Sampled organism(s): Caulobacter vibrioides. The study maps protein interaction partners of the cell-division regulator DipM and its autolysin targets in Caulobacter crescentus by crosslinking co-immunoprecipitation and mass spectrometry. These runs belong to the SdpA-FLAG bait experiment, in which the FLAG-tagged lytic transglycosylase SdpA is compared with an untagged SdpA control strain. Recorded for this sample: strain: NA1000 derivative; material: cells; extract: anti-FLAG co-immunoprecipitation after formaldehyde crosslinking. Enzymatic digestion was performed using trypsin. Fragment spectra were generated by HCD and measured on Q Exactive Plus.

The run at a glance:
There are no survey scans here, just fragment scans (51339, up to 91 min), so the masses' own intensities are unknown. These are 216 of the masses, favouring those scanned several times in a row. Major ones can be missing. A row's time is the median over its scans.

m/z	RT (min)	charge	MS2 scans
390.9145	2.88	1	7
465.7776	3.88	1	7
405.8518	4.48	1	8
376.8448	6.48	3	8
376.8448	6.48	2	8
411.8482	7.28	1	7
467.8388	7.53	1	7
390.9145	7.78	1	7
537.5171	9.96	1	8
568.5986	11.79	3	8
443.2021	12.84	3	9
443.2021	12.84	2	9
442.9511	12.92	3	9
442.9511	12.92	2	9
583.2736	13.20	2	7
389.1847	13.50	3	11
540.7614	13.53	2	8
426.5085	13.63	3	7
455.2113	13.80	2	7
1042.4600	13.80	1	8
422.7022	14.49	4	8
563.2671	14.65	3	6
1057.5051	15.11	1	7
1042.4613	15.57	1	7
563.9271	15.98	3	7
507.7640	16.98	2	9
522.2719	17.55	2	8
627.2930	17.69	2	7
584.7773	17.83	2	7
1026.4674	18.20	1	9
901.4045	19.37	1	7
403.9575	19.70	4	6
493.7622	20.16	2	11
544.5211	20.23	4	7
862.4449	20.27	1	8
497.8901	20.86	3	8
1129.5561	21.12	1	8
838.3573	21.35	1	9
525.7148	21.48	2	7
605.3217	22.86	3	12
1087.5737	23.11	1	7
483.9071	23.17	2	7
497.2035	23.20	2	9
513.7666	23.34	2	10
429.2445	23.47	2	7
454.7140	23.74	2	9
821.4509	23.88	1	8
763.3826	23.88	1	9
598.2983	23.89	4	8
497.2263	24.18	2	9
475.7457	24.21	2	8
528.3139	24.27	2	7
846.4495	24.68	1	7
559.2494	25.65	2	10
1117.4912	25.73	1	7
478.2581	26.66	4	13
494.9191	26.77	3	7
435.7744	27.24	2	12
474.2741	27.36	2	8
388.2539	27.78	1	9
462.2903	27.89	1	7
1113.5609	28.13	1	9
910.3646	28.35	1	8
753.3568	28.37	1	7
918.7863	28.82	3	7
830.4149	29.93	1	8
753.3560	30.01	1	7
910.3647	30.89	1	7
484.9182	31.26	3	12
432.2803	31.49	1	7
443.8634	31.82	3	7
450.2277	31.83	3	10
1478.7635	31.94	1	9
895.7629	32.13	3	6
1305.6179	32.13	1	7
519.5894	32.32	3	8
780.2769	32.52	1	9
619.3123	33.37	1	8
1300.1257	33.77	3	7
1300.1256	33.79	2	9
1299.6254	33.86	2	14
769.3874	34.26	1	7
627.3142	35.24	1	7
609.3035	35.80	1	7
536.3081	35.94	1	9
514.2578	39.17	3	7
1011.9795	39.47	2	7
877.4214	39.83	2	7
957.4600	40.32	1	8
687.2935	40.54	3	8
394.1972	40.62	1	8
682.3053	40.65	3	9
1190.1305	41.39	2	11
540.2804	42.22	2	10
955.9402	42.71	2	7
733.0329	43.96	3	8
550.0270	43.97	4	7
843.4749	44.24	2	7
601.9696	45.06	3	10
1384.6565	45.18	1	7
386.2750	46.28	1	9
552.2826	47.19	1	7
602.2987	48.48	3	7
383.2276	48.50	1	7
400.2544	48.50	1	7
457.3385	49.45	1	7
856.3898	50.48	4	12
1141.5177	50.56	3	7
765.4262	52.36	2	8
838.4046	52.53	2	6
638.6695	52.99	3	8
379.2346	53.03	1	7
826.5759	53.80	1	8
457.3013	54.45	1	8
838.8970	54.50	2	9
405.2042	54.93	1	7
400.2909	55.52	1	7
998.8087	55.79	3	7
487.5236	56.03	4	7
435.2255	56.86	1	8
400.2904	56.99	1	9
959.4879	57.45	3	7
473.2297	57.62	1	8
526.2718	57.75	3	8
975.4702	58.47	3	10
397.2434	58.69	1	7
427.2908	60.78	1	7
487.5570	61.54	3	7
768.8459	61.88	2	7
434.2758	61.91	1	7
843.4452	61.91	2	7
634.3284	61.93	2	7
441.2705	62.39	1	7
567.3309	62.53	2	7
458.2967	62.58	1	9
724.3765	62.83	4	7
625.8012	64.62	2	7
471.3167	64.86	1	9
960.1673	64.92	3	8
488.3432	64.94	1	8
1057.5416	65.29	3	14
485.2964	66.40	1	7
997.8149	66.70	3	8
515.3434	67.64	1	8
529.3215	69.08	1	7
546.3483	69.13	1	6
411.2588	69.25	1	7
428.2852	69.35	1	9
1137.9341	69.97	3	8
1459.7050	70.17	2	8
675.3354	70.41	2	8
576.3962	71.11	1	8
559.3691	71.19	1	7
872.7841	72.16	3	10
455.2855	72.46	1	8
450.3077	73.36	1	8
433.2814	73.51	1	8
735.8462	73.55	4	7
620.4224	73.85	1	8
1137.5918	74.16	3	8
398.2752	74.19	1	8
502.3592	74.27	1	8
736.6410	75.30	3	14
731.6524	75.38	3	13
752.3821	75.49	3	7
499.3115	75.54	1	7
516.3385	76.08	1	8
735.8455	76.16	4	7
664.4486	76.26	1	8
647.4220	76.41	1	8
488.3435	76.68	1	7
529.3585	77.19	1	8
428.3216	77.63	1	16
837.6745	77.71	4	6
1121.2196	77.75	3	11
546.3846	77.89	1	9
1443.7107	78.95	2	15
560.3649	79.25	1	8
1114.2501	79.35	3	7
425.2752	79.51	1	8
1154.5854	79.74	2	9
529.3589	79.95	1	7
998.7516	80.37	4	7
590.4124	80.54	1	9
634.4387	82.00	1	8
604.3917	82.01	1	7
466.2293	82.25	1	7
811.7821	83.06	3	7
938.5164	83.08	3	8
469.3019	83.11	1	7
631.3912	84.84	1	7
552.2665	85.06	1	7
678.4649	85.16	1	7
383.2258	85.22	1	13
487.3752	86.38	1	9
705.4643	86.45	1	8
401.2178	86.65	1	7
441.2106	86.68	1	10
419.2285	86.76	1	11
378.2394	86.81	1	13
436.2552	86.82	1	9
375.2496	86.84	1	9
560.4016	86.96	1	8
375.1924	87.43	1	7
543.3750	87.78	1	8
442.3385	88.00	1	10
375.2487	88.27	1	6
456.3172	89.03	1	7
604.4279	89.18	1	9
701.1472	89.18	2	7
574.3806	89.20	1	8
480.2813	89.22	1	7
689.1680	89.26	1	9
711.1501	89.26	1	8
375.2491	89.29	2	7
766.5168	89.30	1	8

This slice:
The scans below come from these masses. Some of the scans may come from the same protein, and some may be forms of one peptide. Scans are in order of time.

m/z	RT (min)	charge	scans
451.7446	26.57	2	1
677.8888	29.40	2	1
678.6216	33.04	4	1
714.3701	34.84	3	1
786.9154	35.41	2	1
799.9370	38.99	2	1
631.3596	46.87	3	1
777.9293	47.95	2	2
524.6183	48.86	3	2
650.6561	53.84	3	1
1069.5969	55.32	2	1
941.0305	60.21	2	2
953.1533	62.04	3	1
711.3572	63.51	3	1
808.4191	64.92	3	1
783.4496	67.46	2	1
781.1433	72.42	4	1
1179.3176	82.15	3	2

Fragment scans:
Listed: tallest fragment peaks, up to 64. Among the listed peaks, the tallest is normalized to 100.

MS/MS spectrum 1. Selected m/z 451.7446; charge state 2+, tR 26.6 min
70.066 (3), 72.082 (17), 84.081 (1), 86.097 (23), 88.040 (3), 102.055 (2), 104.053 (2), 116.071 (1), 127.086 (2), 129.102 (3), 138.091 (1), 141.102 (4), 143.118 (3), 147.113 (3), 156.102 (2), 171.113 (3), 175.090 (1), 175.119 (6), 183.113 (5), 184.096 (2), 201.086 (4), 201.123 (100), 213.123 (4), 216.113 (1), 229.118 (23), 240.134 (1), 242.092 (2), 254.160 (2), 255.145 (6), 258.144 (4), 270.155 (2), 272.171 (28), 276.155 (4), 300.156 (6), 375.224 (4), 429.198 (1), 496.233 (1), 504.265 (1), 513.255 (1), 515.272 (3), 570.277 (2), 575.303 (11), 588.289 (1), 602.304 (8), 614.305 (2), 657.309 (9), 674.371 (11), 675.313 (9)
Sequences that fit:
- DLVAEVEK (99%)
Source protein: Two-component receiver protein CpdR (cpdR, A0A0H3C5J9)
Peak annotations:
147.113 y1
276.155 y2
375.224 y3
504.265 y4
575.303 y5
674.371 y6
229.118 b2
129.102 y1-H2O
258.144 y2-H2O
88.040 a1
201.123 a2
143.118 internal VA-CO
171.113 internal VA
201.086 internal AE
300.156 internal VAE
429.198 internal AEVE
72.082 imm. V
84.081 imm. K-NH3
86.097 imm. L/I
102.055 imm. E

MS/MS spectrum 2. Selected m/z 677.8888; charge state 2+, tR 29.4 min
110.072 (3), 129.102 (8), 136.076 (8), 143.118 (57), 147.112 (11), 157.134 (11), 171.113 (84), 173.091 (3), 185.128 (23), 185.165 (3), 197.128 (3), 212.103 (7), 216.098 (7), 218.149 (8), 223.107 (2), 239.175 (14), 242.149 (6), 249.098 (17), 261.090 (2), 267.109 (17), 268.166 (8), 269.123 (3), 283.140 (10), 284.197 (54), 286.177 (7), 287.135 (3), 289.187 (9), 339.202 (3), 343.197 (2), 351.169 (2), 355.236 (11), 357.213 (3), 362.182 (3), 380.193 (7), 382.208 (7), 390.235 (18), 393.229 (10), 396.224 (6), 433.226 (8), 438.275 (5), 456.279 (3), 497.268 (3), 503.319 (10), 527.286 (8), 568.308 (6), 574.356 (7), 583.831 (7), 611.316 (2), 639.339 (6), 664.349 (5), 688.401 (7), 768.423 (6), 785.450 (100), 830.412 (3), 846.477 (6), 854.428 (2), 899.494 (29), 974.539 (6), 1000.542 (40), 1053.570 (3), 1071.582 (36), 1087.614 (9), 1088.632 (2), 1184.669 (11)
Sequences that fit:
- AVIATNPNALTAAK (99%)
Source protein: Enantioselective peptide amidase (CCNA_02558, A0A0H3C9E2)
Peak annotations:
147.112 y1
218.149 y2
289.187 y3
390.235 y4
503.319 y5
574.356 y6
688.401 y7
785.450 y8
393.229 y8 2+
899.494 y9
1000.542 y10
1071.582 y11
1184.669 y12
171.113 b2
284.197 b3
355.236 b4
456.279 b5
129.102 y1-H2O
768.423 y8-NH3
1053.570 y11-H2O
527.286 y11-H2O 2+
583.831 y12-H2O 2+
438.275 b5-H2O
143.118 a2
157.134 internal IA-CO
173.091 internal AT
185.128 internal IA
212.103 internal NP
216.098 internal TN
268.166 internal IAT-H2O
269.123 internal ATN-H2O
283.140 internal PNA
286.177 internal IAT
287.135 internal ATN
357.213 internal ALTA
396.224 internal PNAL
497.268 internal PNALT
568.308 internal PNALTA

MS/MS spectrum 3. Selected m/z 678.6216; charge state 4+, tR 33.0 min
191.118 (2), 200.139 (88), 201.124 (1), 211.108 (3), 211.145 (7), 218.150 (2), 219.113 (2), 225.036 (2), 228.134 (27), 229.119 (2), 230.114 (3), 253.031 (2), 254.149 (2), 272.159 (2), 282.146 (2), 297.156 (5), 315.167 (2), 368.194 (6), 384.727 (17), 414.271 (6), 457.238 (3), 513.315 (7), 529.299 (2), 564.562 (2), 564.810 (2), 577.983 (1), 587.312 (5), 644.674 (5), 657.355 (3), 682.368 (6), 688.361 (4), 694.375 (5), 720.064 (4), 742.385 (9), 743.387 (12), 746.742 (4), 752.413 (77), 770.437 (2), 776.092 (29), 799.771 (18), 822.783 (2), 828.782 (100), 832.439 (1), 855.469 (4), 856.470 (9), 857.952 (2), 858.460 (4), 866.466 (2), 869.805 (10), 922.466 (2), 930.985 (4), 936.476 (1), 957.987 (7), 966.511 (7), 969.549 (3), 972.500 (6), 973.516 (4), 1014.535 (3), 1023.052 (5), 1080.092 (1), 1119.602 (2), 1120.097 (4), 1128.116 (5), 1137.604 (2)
Sequences that fit:
- NISAAPLIAETSRPAPQPEPARPTAR (90%)
Source protein: Cell division protein FtsZ (ftsZ, B8H080)
Peak annotations:
384.727 y7 2+
694.375 y13 2+
866.466 y16 2+
577.983 y16 3+
930.985 y17 2+
966.511 y18 2+
644.674 y18 3+
1023.052 y19 2+
682.368 y19 3+
720.064 y20 3+
1128.116 y21 2+
752.413 y21 3+
776.092 y22 3+
799.771 y23 3+
828.782 y24 3+
228.134 b2
315.167 b3
457.238 b5
857.952 y16-NH3 2+
922.466 y17-NH3 2+
957.987 y18-NH3 2+
1014.535 y19-NH3 2+
1119.602 y21-NH3 2+
211.108 b2-NH3
297.156 b3-H2O
368.194 b4-H2O
200.139 a2
201.124 internal IS
211.145 internal PL
230.114 internal SAA
254.149 internal ISA-H2O
272.159 internal ISA
1120.097 y21-NH3 2+ 13C

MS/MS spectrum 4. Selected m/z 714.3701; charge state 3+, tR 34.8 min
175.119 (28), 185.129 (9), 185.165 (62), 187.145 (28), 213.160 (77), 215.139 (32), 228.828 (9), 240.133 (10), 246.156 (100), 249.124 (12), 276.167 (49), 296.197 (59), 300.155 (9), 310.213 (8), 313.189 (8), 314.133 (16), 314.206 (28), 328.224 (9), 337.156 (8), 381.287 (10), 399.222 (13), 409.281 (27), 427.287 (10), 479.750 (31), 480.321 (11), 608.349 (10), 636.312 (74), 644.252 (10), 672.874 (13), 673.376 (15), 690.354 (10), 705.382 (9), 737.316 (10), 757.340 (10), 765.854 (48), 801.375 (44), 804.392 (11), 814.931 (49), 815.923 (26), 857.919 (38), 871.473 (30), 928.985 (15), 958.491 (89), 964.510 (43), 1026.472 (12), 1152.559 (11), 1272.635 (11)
Sequences that fit:
- VLTIIAGSDPTDPATKEADAR (90%)
Source protein: Enantioselective peptide amidase (CCNA_02558, A0A0H3C9E2)
Peak annotations:
175.119 y1
246.156 y2
958.491 y9
479.750 y9 2+
636.312 y12 2+
765.854 y15 2+
801.375 y16 2+
857.919 y17 2+
213.160 b2
314.206 b3
427.287 b4
757.340 y15-NH3 2+
296.197 b3-H2O
409.281 b4-H2O
185.165 a2
185.129 internal IA
187.145 internal LT-CO
215.139 internal LT
310.213 internal LTI-H2O
314.133 internal DPT
328.224 internal LTI

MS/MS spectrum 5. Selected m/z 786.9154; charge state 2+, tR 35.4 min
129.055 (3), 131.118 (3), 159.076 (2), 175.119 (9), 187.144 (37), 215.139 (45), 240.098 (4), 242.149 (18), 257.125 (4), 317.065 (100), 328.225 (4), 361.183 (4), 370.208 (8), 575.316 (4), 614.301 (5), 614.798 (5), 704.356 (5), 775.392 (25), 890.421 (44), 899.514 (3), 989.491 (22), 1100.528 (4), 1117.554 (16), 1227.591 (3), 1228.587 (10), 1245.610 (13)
Sequences that fit:
- TIIQQVN(+0.98)AELTGER (99%)
Source protein: OmpH-like outer membrane protein (CCNA_01991, A0A0H3C992)
Peak annotations:
175.119 y1
361.183 y3
575.316 y5
704.356 y6
775.392 y7
890.421 y8
989.491 y9
1117.554 y10
1245.610 y11
215.139 b2
328.225 b3
1100.528 y10-NH3
1227.591 y11-H2O
1228.587 y11-NH3
614.301 y11-H2O 2+
614.798 y11-NH3 2+
187.144 a2
159.076 internal TG
242.149 internal IQ
257.125 internal QQ
370.208 internal IQQ

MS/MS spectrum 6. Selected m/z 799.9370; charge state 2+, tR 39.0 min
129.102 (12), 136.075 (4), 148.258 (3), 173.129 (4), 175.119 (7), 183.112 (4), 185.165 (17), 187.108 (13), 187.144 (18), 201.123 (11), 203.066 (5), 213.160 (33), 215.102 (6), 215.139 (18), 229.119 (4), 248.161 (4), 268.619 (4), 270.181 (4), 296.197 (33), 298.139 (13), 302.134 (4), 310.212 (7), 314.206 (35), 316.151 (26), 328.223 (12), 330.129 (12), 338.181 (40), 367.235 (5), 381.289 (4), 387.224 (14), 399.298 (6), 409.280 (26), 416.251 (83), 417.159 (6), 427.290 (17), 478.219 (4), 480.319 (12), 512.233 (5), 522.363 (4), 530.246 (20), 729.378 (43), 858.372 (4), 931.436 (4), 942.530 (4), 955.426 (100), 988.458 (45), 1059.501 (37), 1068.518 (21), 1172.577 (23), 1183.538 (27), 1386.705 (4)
Against scan 4, this peptide measures about 542.23 Da lighter. The peaks in common include scan 4's b2, b3 and b4.
Sequences that fit:
- VLTIIAGSDPTDPATK (99%)
Source protein: Enantioselective peptide amidase (CCNA_02558, A0A0H3C9E2)
Peak annotations:
248.161 y2
416.251 y4
729.378 y7
931.436 y9
988.458 y10
1059.501 y11
530.246 y11 2+
1172.577 y12
1386.705 y14
213.160 b2
314.206 b3
427.290 b4
129.102 y1-H2O
296.197 b3-H2O
409.280 b4-H2O
522.363 b5-H2O
185.165 a2
399.298 a4
187.144 internal LT-CO
203.066 internal SD
215.139 internal LT
310.212 internal LTI-H2O
328.223 internal LTI
Probably co-isolated: LSDVDLPYNAGDYR (2+, m/z 799.38): y1 175.119, b2 201.123, b3 316.151, y2 338.181, y7 858.372, y8 955.426, y10 1183.538

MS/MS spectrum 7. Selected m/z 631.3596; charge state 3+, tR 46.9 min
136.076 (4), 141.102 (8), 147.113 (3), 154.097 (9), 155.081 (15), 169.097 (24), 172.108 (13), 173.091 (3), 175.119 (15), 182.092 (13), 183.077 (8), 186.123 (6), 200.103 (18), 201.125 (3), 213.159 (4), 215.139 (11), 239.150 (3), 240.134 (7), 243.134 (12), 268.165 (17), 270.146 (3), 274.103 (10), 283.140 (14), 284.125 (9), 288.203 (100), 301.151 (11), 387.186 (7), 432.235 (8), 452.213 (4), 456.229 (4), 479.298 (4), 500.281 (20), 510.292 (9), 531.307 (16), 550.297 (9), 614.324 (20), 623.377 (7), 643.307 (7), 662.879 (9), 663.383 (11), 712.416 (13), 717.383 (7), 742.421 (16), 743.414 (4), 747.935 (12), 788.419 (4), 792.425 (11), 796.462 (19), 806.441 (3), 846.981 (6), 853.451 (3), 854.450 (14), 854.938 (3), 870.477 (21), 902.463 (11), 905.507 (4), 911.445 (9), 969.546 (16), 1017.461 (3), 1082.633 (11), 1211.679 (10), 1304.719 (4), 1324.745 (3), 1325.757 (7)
Sequences that fit:
- QATPAVLELVQKNPDIR (99%)
Source protein: Outer membrane protein (CCNA_01956, A0A0H3C8M2)
Peak annotations:
175.119 y1
288.203 y2
500.281 y4
614.324 y5
742.421 y6
870.477 y7
969.546 y8
1082.633 y9
1211.679 y10
1324.745 y11
662.879 y11 2+
712.416 y12 2+
747.935 y13 2+
796.462 y14 2+
531.307 y14 3+
846.981 y15 2+
200.103 b2
301.151 b3
853.451 y7-NH3
182.092 b2-H2O
183.077 b2-NH3
283.140 b3-H2O
284.125 b3-NH3
452.213 b5-NH3
550.297 b6-H2O
663.383 b7-H2O
792.425 b8-H2O
905.507 b9-H2O
172.108 a2
141.102 internal PA-CO
155.081 internal AT-H2O
169.097 internal PA
173.091 internal AT
213.159 internal VL
215.139 internal LE-CO
243.134 internal LE
268.165 internal PAV
270.146 internal ATP
510.292 internal PAVLE
623.377 internal PAVLEL

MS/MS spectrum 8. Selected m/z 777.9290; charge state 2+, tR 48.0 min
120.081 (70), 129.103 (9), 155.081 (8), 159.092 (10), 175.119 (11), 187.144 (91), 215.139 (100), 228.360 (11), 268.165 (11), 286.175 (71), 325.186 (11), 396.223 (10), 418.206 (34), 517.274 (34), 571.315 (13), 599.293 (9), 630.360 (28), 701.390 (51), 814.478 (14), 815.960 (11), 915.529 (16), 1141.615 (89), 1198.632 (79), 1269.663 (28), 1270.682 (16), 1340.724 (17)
Sequences that fit:
- TLAAGPETLALVGGER (99%)
Source protein: Glycosyl transferase family protein (CCNA_00502, A0A0H3C700)
Peak annotations:
175.119 y1
418.206 y4
517.274 y5
630.360 y6
701.390 y7
814.478 y8
915.529 y9
1141.615 y11
571.315 y11 2+
1198.632 y12
1269.663 y13
1340.724 y14
215.139 b2
286.175 b3
268.165 b3-H2O
396.223 b5-H2O
187.144 a2
155.081 internal GP

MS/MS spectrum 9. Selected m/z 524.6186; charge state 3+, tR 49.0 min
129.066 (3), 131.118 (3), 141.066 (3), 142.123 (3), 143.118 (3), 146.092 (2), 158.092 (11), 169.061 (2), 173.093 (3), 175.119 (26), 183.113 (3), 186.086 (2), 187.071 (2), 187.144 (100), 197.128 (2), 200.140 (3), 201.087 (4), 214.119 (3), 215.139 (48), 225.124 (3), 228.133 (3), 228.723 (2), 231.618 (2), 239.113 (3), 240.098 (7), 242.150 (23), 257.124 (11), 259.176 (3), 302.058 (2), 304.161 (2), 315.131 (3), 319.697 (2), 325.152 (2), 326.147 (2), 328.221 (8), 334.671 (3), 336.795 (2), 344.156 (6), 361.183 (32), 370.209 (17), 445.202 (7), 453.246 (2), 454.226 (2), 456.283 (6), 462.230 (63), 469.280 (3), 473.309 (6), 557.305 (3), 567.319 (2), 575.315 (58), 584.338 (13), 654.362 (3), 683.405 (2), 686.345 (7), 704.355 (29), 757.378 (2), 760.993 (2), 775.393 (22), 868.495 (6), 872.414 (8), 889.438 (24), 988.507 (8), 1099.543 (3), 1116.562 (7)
Relative to scan 5, the neutral mass is about 0.98 Da lighter. Shared peaks include scan 5's b2, b3, y1, y3, y5, y6 and y7. Moved by the same mass: that scan's y8 to 889.438, y9 to 988.507, y10 to 1116.562.
Sequences that fit:
- TIIQQVNAELTGER (99%)
Source protein: OmpH-like outer membrane protein (CCNA_01991, A0A0H3C992)
Peak annotations:
175.119 y1
304.161 y2
361.183 y3
462.230 y4
231.618 y4 2+
575.315 y5
704.355 y6
775.393 y7
889.438 y8
988.507 y9
1116.562 y10
215.139 b2
328.221 b3
456.283 b4
584.338 b5
683.405 b6
868.495 b8
158.092 y1-NH3
344.156 y3-NH3
445.202 y4-NH3
557.305 y5-H2O
686.345 y6-H2O
757.378 y7-H2O
872.414 y8-NH3
1099.543 y10-NH3
197.128 b2-H2O
567.319 b5-NH3
187.144 a2
169.061 internal GE-H2O
173.093 internal AE-CO
186.086 internal NA
187.071 internal GE
200.140 internal QV-CO
201.087 internal AE
214.119 internal VN
228.133 internal QV
242.150 internal IQ
257.124 internal QQ
315.131 internal NAE
370.209 internal IQQ
469.280 internal IQQV

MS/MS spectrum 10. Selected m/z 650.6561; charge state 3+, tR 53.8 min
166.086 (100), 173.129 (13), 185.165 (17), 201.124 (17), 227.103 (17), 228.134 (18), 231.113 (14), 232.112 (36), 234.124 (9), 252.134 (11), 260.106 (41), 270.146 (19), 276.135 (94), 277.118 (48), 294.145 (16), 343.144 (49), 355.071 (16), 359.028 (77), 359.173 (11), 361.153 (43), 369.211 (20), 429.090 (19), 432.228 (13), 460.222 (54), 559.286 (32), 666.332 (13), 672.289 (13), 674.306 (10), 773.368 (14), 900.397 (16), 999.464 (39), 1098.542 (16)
Sequences that fit:
- VTC(+57.02)VVVDISKDDPEVQF (90%)
Peak annotations:
166.086 y1
294.145 y2
201.124 b2
361.153 b3
460.222 b4
559.286 b5
666.332 b12 2+
276.135 y2-H2O
277.118 y2-NH3
343.144 b3-H2O
173.129 a2
432.228 a4
227.103 internal PE
228.134 internal VQ
232.112 internal C(+57.02)V-CO
260.106 internal C(+57.02)V
359.173 internal C(+57.02)VV

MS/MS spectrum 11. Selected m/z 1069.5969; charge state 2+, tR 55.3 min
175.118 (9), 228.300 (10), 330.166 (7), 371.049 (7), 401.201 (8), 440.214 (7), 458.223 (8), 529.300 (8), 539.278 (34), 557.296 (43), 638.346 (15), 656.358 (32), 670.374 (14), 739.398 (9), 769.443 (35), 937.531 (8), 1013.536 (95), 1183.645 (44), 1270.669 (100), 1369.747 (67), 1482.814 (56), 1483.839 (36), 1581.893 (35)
Sequences that fit:
- GVATEVVIVSIGPAQAQETIR (90%)
Source protein: Electron transfer flavoprotein subunit beta (CCNA_00764, A0A0H3C4K0)
Peak annotations:
175.118 y1
1013.536 y9
1183.645 y11
1270.669 y12
1369.747 y13
1482.814 y14
1581.893 y15
458.223 b5
557.296 b6
656.358 b7
769.443 b8
440.214 b5-H2O
539.278 b6-H2O
638.346 b7-H2O
937.531 b10-H2O
529.300 a6
330.166 internal TEV
401.201 internal VATE

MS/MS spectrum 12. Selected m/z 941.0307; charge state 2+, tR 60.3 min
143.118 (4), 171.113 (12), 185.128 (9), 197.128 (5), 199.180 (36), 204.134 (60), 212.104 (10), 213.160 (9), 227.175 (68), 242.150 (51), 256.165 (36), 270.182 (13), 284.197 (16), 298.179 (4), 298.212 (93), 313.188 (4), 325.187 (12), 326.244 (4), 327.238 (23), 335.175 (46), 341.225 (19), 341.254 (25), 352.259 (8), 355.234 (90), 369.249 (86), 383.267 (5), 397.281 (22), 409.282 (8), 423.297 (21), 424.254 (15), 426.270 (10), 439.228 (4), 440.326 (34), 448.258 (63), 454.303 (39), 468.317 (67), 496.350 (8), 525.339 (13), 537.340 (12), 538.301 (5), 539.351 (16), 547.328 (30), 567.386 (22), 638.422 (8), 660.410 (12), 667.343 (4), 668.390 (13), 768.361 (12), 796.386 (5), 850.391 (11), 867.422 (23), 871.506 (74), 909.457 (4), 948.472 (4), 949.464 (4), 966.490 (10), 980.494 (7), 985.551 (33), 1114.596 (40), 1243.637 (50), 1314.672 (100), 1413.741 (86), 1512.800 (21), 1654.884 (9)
Sequences that fit:
- LLAAVVAEENPNLVLMGK (99%)
Source protein: Electron transfer flavoprotein subunit beta (CCNA_00764, A0A0H3C4K0)
Peak annotations:
204.134 y2
335.175 y3
448.258 y4
547.328 y5
660.410 y6
871.506 y8
985.551 y9
1114.596 y10
1243.637 y11
1314.672 y12
1413.741 y13
1512.800 y14
1654.884 y16
227.175 b2
298.212 b3
369.249 b4
468.317 b5
567.386 b6
638.422 b7
199.180 a2
341.254 a4
440.326 a5
143.118 internal AV-CO
171.113 internal AV
185.128 internal LA
212.104 internal NP
213.160 internal LV
242.150 internal AAV
256.165 internal LAA
270.182 internal AVV
325.187 internal PNL
326.244 internal LVL
355.234 internal LAAV
424.254 internal PNLV
439.228 internal NPNL
537.340 internal PNLVL

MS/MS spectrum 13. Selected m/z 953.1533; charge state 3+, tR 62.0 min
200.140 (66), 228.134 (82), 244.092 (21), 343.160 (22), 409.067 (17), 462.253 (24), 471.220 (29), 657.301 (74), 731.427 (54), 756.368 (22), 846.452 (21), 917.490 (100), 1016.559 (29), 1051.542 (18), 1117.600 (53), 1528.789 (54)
Sequences that fit:
- NLDQWVTAADKSPAGWTVADGVITVDK (90%)
Source protein: Endo-1,3-1,4-beta glucanase-related protein (CCNA_01698, A0A0H3C8R4)
Peak annotations:
462.253 y4
731.427 y7
846.452 y8
917.490 y9
1016.559 y10
1117.600 y11
1528.789 y15
1051.542 y21 2+
228.134 b2
343.160 b3
471.220 b4
657.301 b5
756.368 b6
200.140 a2
244.092 internal DQ

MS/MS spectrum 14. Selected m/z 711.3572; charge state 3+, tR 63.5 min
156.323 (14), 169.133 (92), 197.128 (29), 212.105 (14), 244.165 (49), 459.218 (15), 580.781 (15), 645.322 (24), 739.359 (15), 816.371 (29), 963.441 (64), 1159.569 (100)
Sequences that fit:
- ASAPDFSVVVPVFDEGEAAPK (60%)
Source protein: Glycosyl transferase family protein (CCNA_00502, A0A0H3C700), if the peptide is right
Peak annotations:
244.165 y2
816.371 y8
963.441 y9
1159.569 y11
212.105 b3-H2O
169.133 internal VP-CO
197.128 internal VP
645.322 internal PDFSVV

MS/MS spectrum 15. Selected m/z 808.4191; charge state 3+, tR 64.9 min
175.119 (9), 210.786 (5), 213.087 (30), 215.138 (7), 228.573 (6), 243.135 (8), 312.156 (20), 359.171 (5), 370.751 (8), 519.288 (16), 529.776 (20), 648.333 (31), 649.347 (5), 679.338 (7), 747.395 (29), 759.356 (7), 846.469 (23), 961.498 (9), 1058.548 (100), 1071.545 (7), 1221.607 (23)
Sequences that fit:
- IEGATFLAQGTLYPDVVESVSAR (90%)
Source protein: GMP synthase [glutamine-hydrolyzing] (guaA, B8GVI7)
Peak annotations:
175.119 y1
519.288 y5
648.333 y6
747.395 y7
846.469 y8
961.498 y9
1058.548 y10
529.776 y10 2+
1221.607 y11
243.135 b2
1071.545 b11-H2O
215.138 a2
213.087 internal PD
312.156 internal PDV

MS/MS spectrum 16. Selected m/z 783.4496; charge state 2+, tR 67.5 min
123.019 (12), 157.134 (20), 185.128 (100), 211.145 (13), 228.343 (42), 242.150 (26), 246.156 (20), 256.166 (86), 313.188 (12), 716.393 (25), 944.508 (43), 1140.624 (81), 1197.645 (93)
Sequences that fit:
- ALALGPVDILEVEAR (99%)
Source protein: Ribosomal RNA large subunit methyltransferase H (rlmH, Q9A2X3)
Peak annotations:
246.156 y2
716.393 y6
944.508 y8
1140.624 y10
1197.645 y11
185.128 b2
256.166 b3
157.134 a2
242.150 internal ALG

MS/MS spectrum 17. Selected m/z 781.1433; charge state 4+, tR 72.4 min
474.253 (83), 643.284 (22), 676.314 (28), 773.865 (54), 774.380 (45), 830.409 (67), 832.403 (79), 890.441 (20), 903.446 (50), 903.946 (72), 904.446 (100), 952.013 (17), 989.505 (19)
Sequences that fit:
- DHYNIPLVHVDAGDLFLGELAGVSDPETK (90%)
Source protein: GMP synthase [glutamine-hydrolyzing] (guaA, B8GVI7)
Peak annotations:
474.253 y4
676.314 y6
832.403 y8
903.446 y9
643.284 b5
773.865 b14 2+
830.409 b15 2+
903.946 b16 2+
904.446 b16 2+ 13C

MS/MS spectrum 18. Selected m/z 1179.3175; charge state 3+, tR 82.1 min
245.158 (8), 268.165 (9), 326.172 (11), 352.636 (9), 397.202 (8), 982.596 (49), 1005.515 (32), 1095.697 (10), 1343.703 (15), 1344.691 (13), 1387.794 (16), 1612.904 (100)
Sequences that fit:
- GALDHLAAQGAPVAAPDIIAAPGAYELPLIAQTLAR (60%)
Source protein: 6,7-dimethyl-8-ribityllumazine synthase 1 (ribH1, Q9A9S4), if the peptide is right
Peak annotations:
982.596 y9
1095.697 y10
1387.794 y12
1612.904 y15
1005.515 b11
1343.703 b15
268.165 internal APV
326.172 internal PDI

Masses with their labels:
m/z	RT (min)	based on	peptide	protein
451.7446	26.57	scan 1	DLVAEVEK	cpdR
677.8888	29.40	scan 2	AVIATNPNALTAAK	Enantioselective peptide amidase (A0A0H3C9E2)
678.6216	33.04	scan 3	NISAAPLIAETSRPAPQPEPARPTAR	ftsZ
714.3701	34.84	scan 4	VLTIIAGSDPTDPATKEADAR	Enantioselective peptide amidase (A0A0H3C9E2)
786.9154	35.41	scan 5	TIIQQVN(+0.98)AELTGER	OmpH-like outer membrane protein (A0A0H3C992)
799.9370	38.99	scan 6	VLTIIAGSDPTDPATK	Enantioselective peptide amidase (A0A0H3C9E2)
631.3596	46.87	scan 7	QATPAVLELVQKNPDIR	Outer membrane protein (A0A0H3C8M2)
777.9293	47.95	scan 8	TLAAGPETLALVGGER	Glycosyl transferase family protein (A0A0H3C700)
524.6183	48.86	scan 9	TIIQQVNAELTGER	OmpH-like outer membrane protein (A0A0H3C992)
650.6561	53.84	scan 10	VTC(+57.02)VVVDISKDDPEVQF	-
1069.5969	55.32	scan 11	GVATEVVIVSIGPAQAQETIR	Electron transfer flavoprotein subunit beta (A0A0H3C4K0)
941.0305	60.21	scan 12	LLAAVVAEENPNLVLMGK	Electron transfer flavoprotein subunit beta (A0A0H3C4K0)
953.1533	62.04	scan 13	NLDQWVTAADKSPAGWTVADGVITVDK	Endo-1,3-1,4-beta glucanase-related protein (A0A0H3C8R4)
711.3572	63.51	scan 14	ASAPDFSVVVPVFDEGEAAPK (uncertain)	Glycosyl transferase family protein (A0A0H3C700), if the peptide is right
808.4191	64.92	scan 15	IEGATFLAQGTLYPDVVESVSAR	guaA
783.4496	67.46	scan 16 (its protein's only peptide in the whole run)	ALALGPVDILEVEAR	rlmH (rests on one peptide)
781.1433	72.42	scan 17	DHYNIPLVHVDAGDLFLGELAGVSDPETK	guaA
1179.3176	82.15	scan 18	GALDHLAAQGAPVAAPDIIAAPGAYELPLIAQTLAR (uncertain)	ribH1, if the peptide is right

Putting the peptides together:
- Scans 2, 4 and 6: 3 peptides of Enantioselective peptide amidase (CCNA_02558, A0A0H3C9E2). These scans cover residues 76-89 and 265-285 of its 528 residues.
- Scans 11 and 12: 2 peptides of Electron transfer flavoprotein subunit beta (CCNA_00764, A0A0H3C4K0). These scans cover residues 53-73 and 100-117 of its 248 residues.
- Scans 15 and 17: 2 peptides of GMP synthase [glutamine-hydrolyzing] (guaA, B8GVI7). These scans cover residues 274-302 and 321-343 of its 520 residues.